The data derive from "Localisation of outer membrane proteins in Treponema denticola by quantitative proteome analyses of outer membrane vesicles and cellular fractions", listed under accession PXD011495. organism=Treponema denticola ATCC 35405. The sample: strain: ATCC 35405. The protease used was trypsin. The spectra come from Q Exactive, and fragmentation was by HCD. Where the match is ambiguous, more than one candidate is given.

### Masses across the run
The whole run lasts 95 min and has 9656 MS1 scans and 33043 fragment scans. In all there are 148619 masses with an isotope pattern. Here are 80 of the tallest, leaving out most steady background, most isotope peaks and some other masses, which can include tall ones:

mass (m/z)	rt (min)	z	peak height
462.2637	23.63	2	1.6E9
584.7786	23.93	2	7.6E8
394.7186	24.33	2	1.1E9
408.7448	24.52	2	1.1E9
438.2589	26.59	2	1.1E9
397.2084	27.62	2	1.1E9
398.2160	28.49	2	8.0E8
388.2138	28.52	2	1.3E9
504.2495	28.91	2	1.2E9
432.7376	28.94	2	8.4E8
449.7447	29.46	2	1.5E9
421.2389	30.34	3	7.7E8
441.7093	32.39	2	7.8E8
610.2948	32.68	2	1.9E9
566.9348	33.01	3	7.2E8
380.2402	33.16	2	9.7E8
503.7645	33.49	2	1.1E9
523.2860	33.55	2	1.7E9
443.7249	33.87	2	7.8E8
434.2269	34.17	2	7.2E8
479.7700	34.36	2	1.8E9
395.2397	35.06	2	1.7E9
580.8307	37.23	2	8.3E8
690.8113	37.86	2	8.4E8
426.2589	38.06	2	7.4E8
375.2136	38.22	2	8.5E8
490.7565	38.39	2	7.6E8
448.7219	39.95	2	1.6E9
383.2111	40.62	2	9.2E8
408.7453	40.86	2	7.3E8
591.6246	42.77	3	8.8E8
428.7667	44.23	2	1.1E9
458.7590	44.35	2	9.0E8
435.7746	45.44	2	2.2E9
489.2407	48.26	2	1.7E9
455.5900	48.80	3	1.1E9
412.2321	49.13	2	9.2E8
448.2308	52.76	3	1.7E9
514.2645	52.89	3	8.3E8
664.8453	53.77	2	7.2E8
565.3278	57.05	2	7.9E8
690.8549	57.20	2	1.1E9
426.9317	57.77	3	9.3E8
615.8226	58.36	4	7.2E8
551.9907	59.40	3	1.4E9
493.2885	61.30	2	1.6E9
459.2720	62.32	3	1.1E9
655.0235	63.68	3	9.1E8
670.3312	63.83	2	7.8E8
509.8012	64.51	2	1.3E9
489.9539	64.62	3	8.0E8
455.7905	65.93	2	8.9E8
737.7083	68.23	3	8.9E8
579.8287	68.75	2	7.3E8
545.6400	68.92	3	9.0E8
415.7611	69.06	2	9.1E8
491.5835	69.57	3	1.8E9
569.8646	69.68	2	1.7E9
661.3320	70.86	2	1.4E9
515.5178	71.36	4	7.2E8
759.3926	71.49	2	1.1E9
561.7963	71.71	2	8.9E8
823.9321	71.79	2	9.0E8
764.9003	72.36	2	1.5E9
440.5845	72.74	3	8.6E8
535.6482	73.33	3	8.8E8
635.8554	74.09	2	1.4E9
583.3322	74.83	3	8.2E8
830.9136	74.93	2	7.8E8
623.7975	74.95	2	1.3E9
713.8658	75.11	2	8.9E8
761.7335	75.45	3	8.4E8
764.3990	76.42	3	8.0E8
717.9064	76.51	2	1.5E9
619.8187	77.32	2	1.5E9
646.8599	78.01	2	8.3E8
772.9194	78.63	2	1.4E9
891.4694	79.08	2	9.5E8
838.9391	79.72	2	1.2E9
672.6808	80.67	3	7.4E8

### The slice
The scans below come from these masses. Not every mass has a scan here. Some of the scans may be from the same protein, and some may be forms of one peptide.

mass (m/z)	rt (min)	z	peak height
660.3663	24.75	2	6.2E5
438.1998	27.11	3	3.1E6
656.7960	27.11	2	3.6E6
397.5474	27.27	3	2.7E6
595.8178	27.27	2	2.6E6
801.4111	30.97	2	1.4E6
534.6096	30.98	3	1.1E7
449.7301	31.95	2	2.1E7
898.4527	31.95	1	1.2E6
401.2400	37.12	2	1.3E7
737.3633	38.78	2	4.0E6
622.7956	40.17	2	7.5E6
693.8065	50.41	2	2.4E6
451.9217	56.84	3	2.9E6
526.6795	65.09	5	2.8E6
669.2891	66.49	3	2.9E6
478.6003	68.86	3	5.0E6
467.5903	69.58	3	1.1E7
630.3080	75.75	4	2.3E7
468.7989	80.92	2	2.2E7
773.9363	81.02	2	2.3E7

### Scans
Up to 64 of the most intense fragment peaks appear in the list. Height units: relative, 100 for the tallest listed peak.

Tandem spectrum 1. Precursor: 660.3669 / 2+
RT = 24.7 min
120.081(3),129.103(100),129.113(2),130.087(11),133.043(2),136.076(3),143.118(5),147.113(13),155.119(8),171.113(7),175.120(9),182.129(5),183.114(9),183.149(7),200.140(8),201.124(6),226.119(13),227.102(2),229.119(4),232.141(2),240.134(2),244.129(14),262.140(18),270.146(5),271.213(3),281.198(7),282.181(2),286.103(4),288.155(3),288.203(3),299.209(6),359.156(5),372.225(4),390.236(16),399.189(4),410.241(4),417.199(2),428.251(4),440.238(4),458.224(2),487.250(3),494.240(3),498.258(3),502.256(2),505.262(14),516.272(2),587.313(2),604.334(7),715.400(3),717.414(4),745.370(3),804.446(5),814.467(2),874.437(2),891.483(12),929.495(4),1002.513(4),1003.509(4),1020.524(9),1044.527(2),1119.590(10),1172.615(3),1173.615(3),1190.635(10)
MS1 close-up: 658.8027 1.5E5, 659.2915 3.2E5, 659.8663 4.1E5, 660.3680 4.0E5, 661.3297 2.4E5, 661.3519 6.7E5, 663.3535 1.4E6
Match: KAVESSLVDKDK at M+1 (prob. 99%)
Ions assigned:
y1-H2O: 129.103
y1-NH3: 130.087
int AV-CO: 143.118
y1: 147.113
int AV: 171.113
b2-H2O: 182.129
b2-NH3: 183.114
b2: 200.140
int SL: 201.124
int VE: 229.119
y2-H2O: 244.129
y2: 262.140
int SSL-H2O: 270.146
a3: 271.213
b3-H2O: 281.198
b3-NH3: 282.181
int SSL: 288.155
b3: 299.209
int DKD: 359.156
y3-H2O: 372.225
y3: 390.236
b4-H2O: 410.241
int ESSL: 417.199
b4: 428.251
int VDKD: 458.224
y4-H2O: 487.250
b5-NH3: 498.258
y9-NH3^2+: 502.256
y4: 505.262
y5: 604.334
b7: 715.400
y6: 717.414
y7: 804.446
b8: 814.467
y8: 891.483
b9: 929.495
y9-H2O: 1002.513
y9-H2O iso1: 1003.509
y9: 1020.524
y10: 1119.590
b11: 1172.615
b11 iso1: 1173.615
y11: 1190.635

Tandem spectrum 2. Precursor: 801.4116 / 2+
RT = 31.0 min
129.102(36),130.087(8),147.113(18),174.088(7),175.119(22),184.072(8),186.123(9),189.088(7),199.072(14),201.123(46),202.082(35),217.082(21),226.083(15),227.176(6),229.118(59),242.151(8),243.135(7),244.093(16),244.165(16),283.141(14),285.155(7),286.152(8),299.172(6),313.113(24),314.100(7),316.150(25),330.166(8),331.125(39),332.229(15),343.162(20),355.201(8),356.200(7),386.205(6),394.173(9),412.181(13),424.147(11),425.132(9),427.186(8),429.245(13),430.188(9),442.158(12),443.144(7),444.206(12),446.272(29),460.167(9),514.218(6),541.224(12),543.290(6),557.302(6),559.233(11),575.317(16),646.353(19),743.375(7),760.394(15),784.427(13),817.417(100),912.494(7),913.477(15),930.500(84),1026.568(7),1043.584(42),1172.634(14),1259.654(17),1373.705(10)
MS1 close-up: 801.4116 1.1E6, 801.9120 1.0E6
Match: VENSEILGNAENGKK (prob. 99%)
Ions assigned:
y1-H2O: 129.102
y1-NH3: 130.087
y1: 147.113
int NS-CO: 174.088
int NS-H2O: 184.072
int GK: 186.123
int SE-CO: 189.088
int SE-H2O: 199.072
a2: 201.123
int NS: 202.082
int SE: 217.082
int EN-H2O: 226.083
int IL: 227.176
b2: 229.118
int EI: 243.135
int EN: 244.093
int LGN: 285.155
int ENS-H2O: 313.113
int SEI: 330.166
int ENS: 331.125
y3: 332.229
b3: 343.162
b4-H2O: 412.181
y4-NH3: 429.245
int NSEI: 444.206
y4: 446.272
int ENSE: 460.167
b5-H2O: 541.224
y5-H2O: 557.302
b5: 559.233
y5: 575.317
y6: 646.353
y7-NH3: 743.375
y7: 760.394
y8: 817.417
y9-H2O: 912.494
y9-NH3: 913.477
y9: 930.500
y10: 1043.584
y11: 1172.634
y12: 1259.654
y13: 1373.705

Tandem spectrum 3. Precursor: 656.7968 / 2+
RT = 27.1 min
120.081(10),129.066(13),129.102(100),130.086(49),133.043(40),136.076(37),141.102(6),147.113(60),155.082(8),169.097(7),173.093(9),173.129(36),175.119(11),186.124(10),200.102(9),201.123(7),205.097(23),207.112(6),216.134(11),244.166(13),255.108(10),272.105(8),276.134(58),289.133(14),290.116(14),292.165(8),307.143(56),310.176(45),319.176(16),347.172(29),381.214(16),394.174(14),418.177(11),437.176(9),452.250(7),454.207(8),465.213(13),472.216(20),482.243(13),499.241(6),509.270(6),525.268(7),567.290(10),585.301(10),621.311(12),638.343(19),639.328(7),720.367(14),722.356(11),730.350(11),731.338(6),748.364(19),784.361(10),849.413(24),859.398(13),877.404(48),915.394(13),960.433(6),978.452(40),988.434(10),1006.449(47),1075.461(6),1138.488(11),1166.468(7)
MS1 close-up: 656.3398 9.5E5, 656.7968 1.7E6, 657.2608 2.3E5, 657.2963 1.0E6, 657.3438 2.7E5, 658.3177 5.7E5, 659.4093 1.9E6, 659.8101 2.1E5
Match: EADRLYEEC(cam)K (prob. 99%)
Ions assigned:
y1-H2O: 129.102
y1-NH3: 130.086
imm C(cam): 133.043
imm Y: 136.076
y1: 147.113
a2: 173.093
y2-H2O: 289.133
y2-NH3: 290.116
y2: 307.143
y3-H2O: 418.177
b4-H2O: 454.207
b4: 472.216
y7^2+: 499.241
b5-H2O: 567.290
b5: 585.301
a6: 720.367
b6-H2O: 730.350
b6-NH3: 731.338
b6: 748.364
a7: 849.413
b7-H2O: 859.398
b7: 877.404
a8: 978.452
b8-H2O: 988.434
b8: 1006.449

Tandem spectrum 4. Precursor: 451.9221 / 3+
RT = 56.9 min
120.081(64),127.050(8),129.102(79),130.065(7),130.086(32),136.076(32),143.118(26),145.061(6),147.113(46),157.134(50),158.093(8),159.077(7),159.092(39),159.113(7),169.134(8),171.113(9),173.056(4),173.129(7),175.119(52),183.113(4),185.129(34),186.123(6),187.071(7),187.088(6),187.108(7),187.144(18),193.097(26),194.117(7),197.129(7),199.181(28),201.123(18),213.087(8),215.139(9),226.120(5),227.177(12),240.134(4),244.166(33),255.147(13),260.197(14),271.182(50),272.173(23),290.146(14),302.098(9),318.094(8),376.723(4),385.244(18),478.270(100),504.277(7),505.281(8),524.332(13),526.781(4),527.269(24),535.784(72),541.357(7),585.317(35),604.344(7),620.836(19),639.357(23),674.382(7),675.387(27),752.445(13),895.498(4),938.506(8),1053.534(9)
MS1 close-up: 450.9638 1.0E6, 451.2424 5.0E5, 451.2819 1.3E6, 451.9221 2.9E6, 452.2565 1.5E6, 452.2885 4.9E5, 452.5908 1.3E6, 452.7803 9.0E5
Match: IAVN(deam)GELDRLPR (prob. 99%)
Ions assigned:
int AV-CO: 143.118
int N(deam)G-CO: 145.061
a2: 157.134
y1-NH3: 158.093
int GE-CO: 159.077
int AV: 171.113
int N(deam)G: 173.056
y1: 175.119
b2: 185.129
int GE: 187.071
y2-NH3: 255.147
y4^2+: 271.182
y2: 272.173
int N(deam)GE: 302.098
y6-NH3^2+: 376.723
y8^2+: 478.270
y4-NH3: 524.332
y9-H2O^2+: 526.781
y9-NH3^2+: 527.269
y9^2+: 535.784
y4: 541.357
y10^2+: 585.317
y11^2+: 620.836
y5-NH3: 639.357
y6-NH3: 752.445
y8-NH3: 938.506
y9-NH3: 1053.534

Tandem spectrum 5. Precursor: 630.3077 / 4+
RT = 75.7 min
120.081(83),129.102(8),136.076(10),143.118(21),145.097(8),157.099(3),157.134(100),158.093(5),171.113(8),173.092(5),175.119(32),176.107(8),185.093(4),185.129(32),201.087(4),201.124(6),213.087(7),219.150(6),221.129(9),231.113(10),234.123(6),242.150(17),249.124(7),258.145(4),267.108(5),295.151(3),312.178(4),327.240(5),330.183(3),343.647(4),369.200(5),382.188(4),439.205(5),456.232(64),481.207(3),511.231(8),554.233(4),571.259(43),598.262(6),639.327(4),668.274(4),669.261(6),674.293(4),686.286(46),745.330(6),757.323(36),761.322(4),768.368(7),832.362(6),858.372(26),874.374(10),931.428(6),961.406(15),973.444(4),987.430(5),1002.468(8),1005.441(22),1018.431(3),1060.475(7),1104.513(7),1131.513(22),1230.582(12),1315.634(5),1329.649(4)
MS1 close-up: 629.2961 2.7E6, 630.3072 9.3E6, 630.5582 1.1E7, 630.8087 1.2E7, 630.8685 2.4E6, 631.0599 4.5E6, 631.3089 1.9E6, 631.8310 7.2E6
Match: no peptide assigned

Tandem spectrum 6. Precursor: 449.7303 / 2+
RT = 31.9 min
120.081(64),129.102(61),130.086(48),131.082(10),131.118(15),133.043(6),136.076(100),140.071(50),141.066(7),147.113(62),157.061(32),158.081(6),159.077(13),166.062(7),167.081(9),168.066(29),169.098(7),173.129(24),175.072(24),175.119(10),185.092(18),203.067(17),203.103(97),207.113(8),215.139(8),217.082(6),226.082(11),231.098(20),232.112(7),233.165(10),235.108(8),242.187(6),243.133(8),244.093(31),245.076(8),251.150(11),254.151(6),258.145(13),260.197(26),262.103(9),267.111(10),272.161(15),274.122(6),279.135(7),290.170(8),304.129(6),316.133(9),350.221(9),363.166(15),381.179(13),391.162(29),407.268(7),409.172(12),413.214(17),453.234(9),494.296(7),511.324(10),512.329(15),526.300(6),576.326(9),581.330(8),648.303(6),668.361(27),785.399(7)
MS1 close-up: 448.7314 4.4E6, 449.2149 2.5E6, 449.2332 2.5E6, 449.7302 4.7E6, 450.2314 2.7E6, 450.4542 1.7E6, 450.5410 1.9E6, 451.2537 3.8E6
Match: TESSSFIK (prob. 99%)
Ions assigned:
imm F: 120.081
y1-H2O: 129.102
y1-NH3: 130.086
y1: 147.113
a2: 203.103
b2: 231.098
y2-H2O: 242.187
int SSS-H2O: 244.093
y2: 260.197
int SSS: 262.103
y3: 407.268
int SSSF: 409.172
y4: 494.296
y5: 581.330
y6: 668.361

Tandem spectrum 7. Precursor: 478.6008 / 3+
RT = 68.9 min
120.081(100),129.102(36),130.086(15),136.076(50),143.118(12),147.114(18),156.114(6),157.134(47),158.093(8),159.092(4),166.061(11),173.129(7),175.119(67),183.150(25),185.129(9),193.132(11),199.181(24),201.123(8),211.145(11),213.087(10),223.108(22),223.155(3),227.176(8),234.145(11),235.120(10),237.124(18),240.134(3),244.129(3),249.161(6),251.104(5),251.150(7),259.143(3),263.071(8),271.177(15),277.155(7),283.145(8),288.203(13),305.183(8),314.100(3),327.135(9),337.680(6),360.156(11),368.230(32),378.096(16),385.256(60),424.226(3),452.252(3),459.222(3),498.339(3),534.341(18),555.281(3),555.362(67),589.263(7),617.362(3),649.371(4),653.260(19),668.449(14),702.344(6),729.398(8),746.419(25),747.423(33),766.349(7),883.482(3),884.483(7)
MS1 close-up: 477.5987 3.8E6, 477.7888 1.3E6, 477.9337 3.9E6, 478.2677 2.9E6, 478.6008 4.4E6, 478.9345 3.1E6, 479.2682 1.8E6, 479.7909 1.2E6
Match: FKDM(ox)DLIGIPIR (prob. 99%)
Ions assigned:
imm F: 120.081
y1-NH3: 158.093
y1: 175.119
int IP-CO: 183.150
y3^2+: 193.132
int LI-CO: 199.181
int IP: 211.145
int LI: 227.176
int KD: 244.129
b2-NH3: 259.143
int DM(ox): 263.071
y2-NH3: 271.177
y2: 288.203
b5^2+: 327.135
y3-NH3: 368.230
int DM(ox)D: 378.096
y3: 385.256
y4: 498.339
y5: 555.362
b5-CH4SO: 589.263
b5: 653.260
y6: 668.449
b6-CH4SO: 702.344
b6: 766.349
Further peaks fit a co-eluting peptide: ALSYIHPDFVIR (3+), giving b2 185.129, y4 534.341, y5 649.371, y6 746.419, y7 883.482

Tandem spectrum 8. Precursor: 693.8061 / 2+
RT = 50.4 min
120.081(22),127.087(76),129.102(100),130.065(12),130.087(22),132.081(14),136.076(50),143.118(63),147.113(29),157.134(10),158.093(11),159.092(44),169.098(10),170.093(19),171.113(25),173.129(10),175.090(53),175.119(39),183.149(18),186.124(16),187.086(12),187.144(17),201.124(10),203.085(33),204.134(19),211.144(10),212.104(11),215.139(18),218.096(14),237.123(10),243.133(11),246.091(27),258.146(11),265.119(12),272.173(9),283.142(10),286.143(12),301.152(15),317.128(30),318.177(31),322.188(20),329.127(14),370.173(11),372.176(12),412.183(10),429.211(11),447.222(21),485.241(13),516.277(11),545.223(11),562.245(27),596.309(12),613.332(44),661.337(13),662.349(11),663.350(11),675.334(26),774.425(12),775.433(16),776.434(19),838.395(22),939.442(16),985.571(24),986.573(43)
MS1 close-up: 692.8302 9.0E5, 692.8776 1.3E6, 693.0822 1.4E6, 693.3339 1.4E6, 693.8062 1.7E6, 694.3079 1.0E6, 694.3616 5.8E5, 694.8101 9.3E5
Match: AMNMTYLDENGK (prob. 99%)
Ions assigned:
y1-H2O: 129.102
y1-NH3: 130.087
imm Y: 136.076
y1: 147.113
a2: 175.090
y2-H2O: 186.124
b2: 203.085
y2: 204.134
y3-NH3: 301.152
b3: 317.128
y3: 318.177
y4-H2O: 429.211
y4: 447.222
y5-NH3: 545.223
y5: 562.245
y6: 675.334
y7: 838.395
y8: 939.442

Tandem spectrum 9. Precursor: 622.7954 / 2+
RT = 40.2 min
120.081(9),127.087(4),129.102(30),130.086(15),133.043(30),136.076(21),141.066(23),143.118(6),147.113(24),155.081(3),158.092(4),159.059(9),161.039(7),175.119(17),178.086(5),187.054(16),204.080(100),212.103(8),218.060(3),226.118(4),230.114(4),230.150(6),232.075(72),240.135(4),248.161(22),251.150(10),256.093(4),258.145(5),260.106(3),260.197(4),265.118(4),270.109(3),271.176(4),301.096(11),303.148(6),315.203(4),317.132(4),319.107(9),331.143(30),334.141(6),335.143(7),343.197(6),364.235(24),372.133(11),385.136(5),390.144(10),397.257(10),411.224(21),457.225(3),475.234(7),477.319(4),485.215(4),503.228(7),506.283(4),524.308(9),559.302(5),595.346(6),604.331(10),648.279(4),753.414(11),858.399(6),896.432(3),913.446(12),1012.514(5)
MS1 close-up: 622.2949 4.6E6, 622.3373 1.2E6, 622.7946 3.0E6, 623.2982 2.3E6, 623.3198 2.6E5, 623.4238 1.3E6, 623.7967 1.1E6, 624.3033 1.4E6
Match: C(cam)AVC(cam)GTALYTK at M+1 (prob. 99%)
Ions assigned:
y1-H2O: 129.102
y1-NH3: 130.086
a1: 133.043
imm Y: 136.076
y1: 147.113
a2: 204.080
int GTA-H2O: 212.103
int C(cam)G: 218.060
int GTA: 230.114
y2-H2O: 230.150
b2: 232.075
y2: 248.161
int VC(cam): 260.106
int YT: 265.118
int C(cam)GT-H2O: 301.096
a3: 303.148
int C(cam)GT: 319.107
b3: 331.143
int GTAL: 343.197
int C(cam)GTA: 390.144
y3: 411.224
y8^2+: 457.225
y4: 524.308
y5: 595.346
y7: 753.414
y8: 913.446
y9: 1012.514

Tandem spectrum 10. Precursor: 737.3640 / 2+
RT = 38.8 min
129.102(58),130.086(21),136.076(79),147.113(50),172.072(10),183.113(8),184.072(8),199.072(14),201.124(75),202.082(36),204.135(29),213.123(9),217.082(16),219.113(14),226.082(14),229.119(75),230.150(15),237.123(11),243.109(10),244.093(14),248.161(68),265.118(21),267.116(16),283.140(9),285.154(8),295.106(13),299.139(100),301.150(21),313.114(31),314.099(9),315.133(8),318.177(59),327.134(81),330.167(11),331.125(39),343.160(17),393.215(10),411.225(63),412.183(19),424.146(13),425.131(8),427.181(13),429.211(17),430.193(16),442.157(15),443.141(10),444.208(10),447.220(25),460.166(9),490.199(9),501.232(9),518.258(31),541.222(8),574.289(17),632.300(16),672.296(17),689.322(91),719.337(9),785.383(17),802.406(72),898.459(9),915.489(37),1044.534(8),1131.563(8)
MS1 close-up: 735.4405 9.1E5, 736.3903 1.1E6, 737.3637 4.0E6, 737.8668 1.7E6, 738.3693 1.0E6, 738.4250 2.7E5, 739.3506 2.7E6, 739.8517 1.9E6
Relative to scan 2, this peptide measures about 128.10 Da lighter. The peaks in common include scan 2's b2, b3 and y1. Moved by the same mass: that scan's y3 to 204.135 (y2 here), y4 to 318.177 (y3 here), y5 to 447.220 (y4 here), y6 to 518.258 (y5 here), y7 to 632.300 (y6 here).
Match: VENSEILGNAENGK (prob. 99%)
Ions assigned:
y1-H2O: 129.102
y1-NH3: 130.086
y1: 147.113
int GN: 172.072
int NS-H2O: 184.072
int SE-H2O: 199.072
a2: 201.124
int NS: 202.082
y2: 204.135
int SE: 217.082
int EN-H2O: 226.082
b2: 229.119
int GNA: 243.109
int EN: 244.093
int LGN: 285.154
y3-NH3: 301.150
int ENS-H2O: 313.114
int NAE: 315.133
y3: 318.177
int SEI: 330.167
int ENS: 331.125
b3: 343.160
b4-H2O: 412.183
y4-H2O: 429.211
b4: 430.193
int NSEI: 444.208
y4: 447.220
int ENSE: 460.166
y5-NH3: 501.232
y5: 518.258
b5-H2O: 541.222
y6: 632.300
y7-NH3: 672.296
y7: 689.322
y8-NH3: 785.383
y8: 802.406
y9-NH3: 898.459
y9: 915.489
y10: 1044.534
y11: 1131.563

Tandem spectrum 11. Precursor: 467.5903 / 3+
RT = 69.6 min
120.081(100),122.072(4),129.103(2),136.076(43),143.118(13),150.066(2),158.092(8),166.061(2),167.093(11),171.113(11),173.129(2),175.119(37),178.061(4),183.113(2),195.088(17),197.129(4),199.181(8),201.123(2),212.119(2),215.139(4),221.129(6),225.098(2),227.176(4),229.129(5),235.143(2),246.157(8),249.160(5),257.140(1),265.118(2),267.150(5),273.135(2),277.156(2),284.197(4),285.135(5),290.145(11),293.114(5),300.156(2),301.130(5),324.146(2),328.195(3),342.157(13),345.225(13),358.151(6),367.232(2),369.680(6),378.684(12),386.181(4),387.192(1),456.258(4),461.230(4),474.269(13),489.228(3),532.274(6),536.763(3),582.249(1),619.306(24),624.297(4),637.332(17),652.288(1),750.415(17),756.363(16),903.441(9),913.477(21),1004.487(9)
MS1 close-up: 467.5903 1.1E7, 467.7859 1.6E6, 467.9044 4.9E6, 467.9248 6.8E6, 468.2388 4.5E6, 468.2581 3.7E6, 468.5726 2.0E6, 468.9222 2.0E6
Match: LGLITFHSLEDR (prob. 99%)
Ions assigned:
imm F: 120.081
a2: 143.118
y1-NH3: 158.092
b2: 171.113
int SL-CO: 173.129
y1: 175.119
int SL-H2O: 183.113
int IT-H2O: 197.129
int LI-CO: 199.181
int SL: 201.123
int IT: 215.139
int HS: 225.098
int LI: 227.176
int FH-CO: 257.140
b3: 284.197
int FH: 285.135
y2: 290.145
y6-H2O^2+: 369.680
y6^2+: 378.684
int TFH: 386.181
y4: 532.274
y5: 619.306
y6: 756.363
y7: 903.441
y8: 1004.487

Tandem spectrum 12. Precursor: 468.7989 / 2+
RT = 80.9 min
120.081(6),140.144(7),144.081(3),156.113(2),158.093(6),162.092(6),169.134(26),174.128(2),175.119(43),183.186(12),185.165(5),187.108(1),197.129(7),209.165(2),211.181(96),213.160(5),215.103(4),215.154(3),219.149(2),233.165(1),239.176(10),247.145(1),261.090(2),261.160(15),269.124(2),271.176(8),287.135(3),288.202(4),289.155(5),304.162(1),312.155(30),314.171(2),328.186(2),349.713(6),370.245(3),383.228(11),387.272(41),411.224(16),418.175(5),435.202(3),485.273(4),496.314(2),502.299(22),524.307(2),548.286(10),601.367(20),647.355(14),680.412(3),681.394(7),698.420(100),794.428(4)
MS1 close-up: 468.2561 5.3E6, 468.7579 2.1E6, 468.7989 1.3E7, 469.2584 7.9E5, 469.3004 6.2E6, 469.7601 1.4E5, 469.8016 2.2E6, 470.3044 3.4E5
Match: no reliable match

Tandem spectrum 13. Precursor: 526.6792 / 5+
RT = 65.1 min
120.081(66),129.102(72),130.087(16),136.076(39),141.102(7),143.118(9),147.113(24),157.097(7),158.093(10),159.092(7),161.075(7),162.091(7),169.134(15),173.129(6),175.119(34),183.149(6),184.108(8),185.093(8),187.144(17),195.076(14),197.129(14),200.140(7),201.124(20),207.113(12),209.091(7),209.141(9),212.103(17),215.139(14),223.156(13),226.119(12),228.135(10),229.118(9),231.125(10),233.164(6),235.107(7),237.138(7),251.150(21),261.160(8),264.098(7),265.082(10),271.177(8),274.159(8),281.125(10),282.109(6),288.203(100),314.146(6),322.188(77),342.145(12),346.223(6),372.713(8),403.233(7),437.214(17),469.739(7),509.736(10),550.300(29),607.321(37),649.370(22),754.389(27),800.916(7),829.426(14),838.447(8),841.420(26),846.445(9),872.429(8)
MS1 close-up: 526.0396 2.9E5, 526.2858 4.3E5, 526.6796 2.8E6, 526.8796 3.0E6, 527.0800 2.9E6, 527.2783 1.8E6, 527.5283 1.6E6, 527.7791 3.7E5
Match: DKHLLHVEPSRDFTPAHVFDLR (prob. 90%)
Ions assigned:
imm F: 120.081
y1-NH3: 158.093
y1: 175.119
b2-H2O: 226.119
y2-NH3: 271.177
y2: 288.203
b6^2+: 372.713
y3: 403.233
y4: 550.300
y5: 649.370
y14^2+: 829.426

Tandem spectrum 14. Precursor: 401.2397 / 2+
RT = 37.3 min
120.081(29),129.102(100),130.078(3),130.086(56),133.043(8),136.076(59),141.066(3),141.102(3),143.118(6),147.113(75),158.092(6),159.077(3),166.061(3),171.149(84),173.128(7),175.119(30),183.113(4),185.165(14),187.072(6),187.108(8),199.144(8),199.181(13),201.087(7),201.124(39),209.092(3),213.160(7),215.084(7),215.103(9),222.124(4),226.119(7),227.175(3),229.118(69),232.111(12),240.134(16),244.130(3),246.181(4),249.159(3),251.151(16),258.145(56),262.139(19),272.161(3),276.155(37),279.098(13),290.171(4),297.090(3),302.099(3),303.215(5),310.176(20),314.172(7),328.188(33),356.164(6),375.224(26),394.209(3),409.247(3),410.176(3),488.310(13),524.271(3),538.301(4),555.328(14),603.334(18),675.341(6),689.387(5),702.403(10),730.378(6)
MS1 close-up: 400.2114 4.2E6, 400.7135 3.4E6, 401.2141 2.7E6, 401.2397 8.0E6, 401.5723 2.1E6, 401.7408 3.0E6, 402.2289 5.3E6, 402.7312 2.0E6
Match: VVDLVEK (prob. 99%)
Ions assigned:
y1-H2O: 129.102
y1-NH3: 130.086
y1: 147.113
a2: 171.149
b2: 199.144
y2-H2O: 258.145
y2: 276.155
b3: 314.172
int VDL: 328.188
y3: 375.224
b4-H2O: 409.247
y4: 488.310
y5: 603.334
y6: 702.403

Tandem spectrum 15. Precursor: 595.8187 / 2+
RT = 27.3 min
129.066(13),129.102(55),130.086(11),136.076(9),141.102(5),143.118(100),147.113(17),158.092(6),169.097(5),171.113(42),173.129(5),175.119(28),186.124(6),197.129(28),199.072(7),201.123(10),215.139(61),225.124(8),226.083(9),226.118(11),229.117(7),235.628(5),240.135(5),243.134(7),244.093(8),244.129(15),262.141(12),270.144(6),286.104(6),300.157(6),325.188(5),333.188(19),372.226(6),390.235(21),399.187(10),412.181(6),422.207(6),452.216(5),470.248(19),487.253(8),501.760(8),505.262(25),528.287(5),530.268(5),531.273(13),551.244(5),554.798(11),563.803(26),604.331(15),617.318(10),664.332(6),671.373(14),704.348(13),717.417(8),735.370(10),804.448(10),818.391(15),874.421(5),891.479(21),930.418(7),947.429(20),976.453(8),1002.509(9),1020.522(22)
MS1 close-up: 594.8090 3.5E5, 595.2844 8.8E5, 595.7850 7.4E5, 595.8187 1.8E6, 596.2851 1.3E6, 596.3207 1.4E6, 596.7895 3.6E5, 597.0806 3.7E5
Match: AVESSLVDKDK (prob. 99%)
Ions assigned:
y1-H2O: 129.102
y1-NH3: 130.086
a2: 143.118
y1: 147.113
b2: 171.113
y2-H2O: 244.129
y2: 262.141
b3: 300.157
y3-H2O: 372.226
y3: 390.235
y4-H2O: 487.253
y9-H2O^2+: 501.760
y4: 505.262
y5: 604.331
y6: 717.417
y7: 804.448
y8: 891.479
y9-H2O: 1002.509
y9: 1020.522

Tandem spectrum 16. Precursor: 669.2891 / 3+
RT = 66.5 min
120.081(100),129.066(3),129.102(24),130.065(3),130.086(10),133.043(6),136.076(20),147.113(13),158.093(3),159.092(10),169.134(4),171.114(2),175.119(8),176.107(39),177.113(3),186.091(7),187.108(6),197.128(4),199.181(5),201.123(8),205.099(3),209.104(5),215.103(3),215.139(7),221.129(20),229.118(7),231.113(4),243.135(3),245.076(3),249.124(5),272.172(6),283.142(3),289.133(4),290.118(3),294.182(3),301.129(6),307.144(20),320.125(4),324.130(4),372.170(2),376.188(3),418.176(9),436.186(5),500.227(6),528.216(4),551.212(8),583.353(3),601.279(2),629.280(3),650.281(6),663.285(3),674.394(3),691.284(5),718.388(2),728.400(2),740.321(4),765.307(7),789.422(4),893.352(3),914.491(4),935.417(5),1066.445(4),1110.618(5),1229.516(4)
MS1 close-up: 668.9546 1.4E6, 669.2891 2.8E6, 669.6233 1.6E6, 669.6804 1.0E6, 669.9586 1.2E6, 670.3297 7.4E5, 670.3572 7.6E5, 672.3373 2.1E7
Match: no reliable match

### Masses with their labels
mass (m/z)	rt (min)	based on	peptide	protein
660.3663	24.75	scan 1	KAVESSLVDKDK at M+1	proS
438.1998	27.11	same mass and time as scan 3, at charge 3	EADRLYEEC(cam)K	proS
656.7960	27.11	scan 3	EADRLYEEC(cam)K	proS
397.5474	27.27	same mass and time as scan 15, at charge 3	AVESSLVDKDK	proS
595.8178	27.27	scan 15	AVESSLVDKDK	proS
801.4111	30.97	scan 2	VENSEILGNAENGKK	proS
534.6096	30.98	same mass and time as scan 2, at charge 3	VENSEILGNAENGKK	proS
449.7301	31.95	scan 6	TESSSFIK	proS
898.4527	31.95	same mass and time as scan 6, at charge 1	TESSSFIK	proS
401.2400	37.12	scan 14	VVDLVEK	proS
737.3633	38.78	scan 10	VENSEILGNAENGK	proS
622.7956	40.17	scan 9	C(cam)AVC(cam)GTALYTK at M+1	proS
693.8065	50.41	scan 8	AMNMTYLDENGK	proS
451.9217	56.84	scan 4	IAVN(deam)GELDRLPR	rsmH
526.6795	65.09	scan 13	DKHLLHVEPSRDFTPAHVFDLR	proS
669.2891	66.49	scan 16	unknown	-
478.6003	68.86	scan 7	FKDM(ox)DLIGIPIR	proS
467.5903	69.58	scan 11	LGLITFHSLEDR	rsmH
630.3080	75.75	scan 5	unknown	-
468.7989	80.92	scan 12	unknown	-
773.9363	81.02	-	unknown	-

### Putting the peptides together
- Scans 1, 2, 3, 6, 7, 8, 9, 10, 13, 14 and 15: 11 peptides of Proline--tRNA ligase (proS, Q73KJ8). These scans cover residues 277-284, 290-304, 388-409, 417-427, 445-456, 511-520, 539-550 and 567-585 of its 595 residues.
- Scans 4 and 11: 2 peptides of Ribosomal RNA small subunit methyltransferase H (rsmH, P62477). These scans cover residues 211-222 and 237-248 of its 315 residues.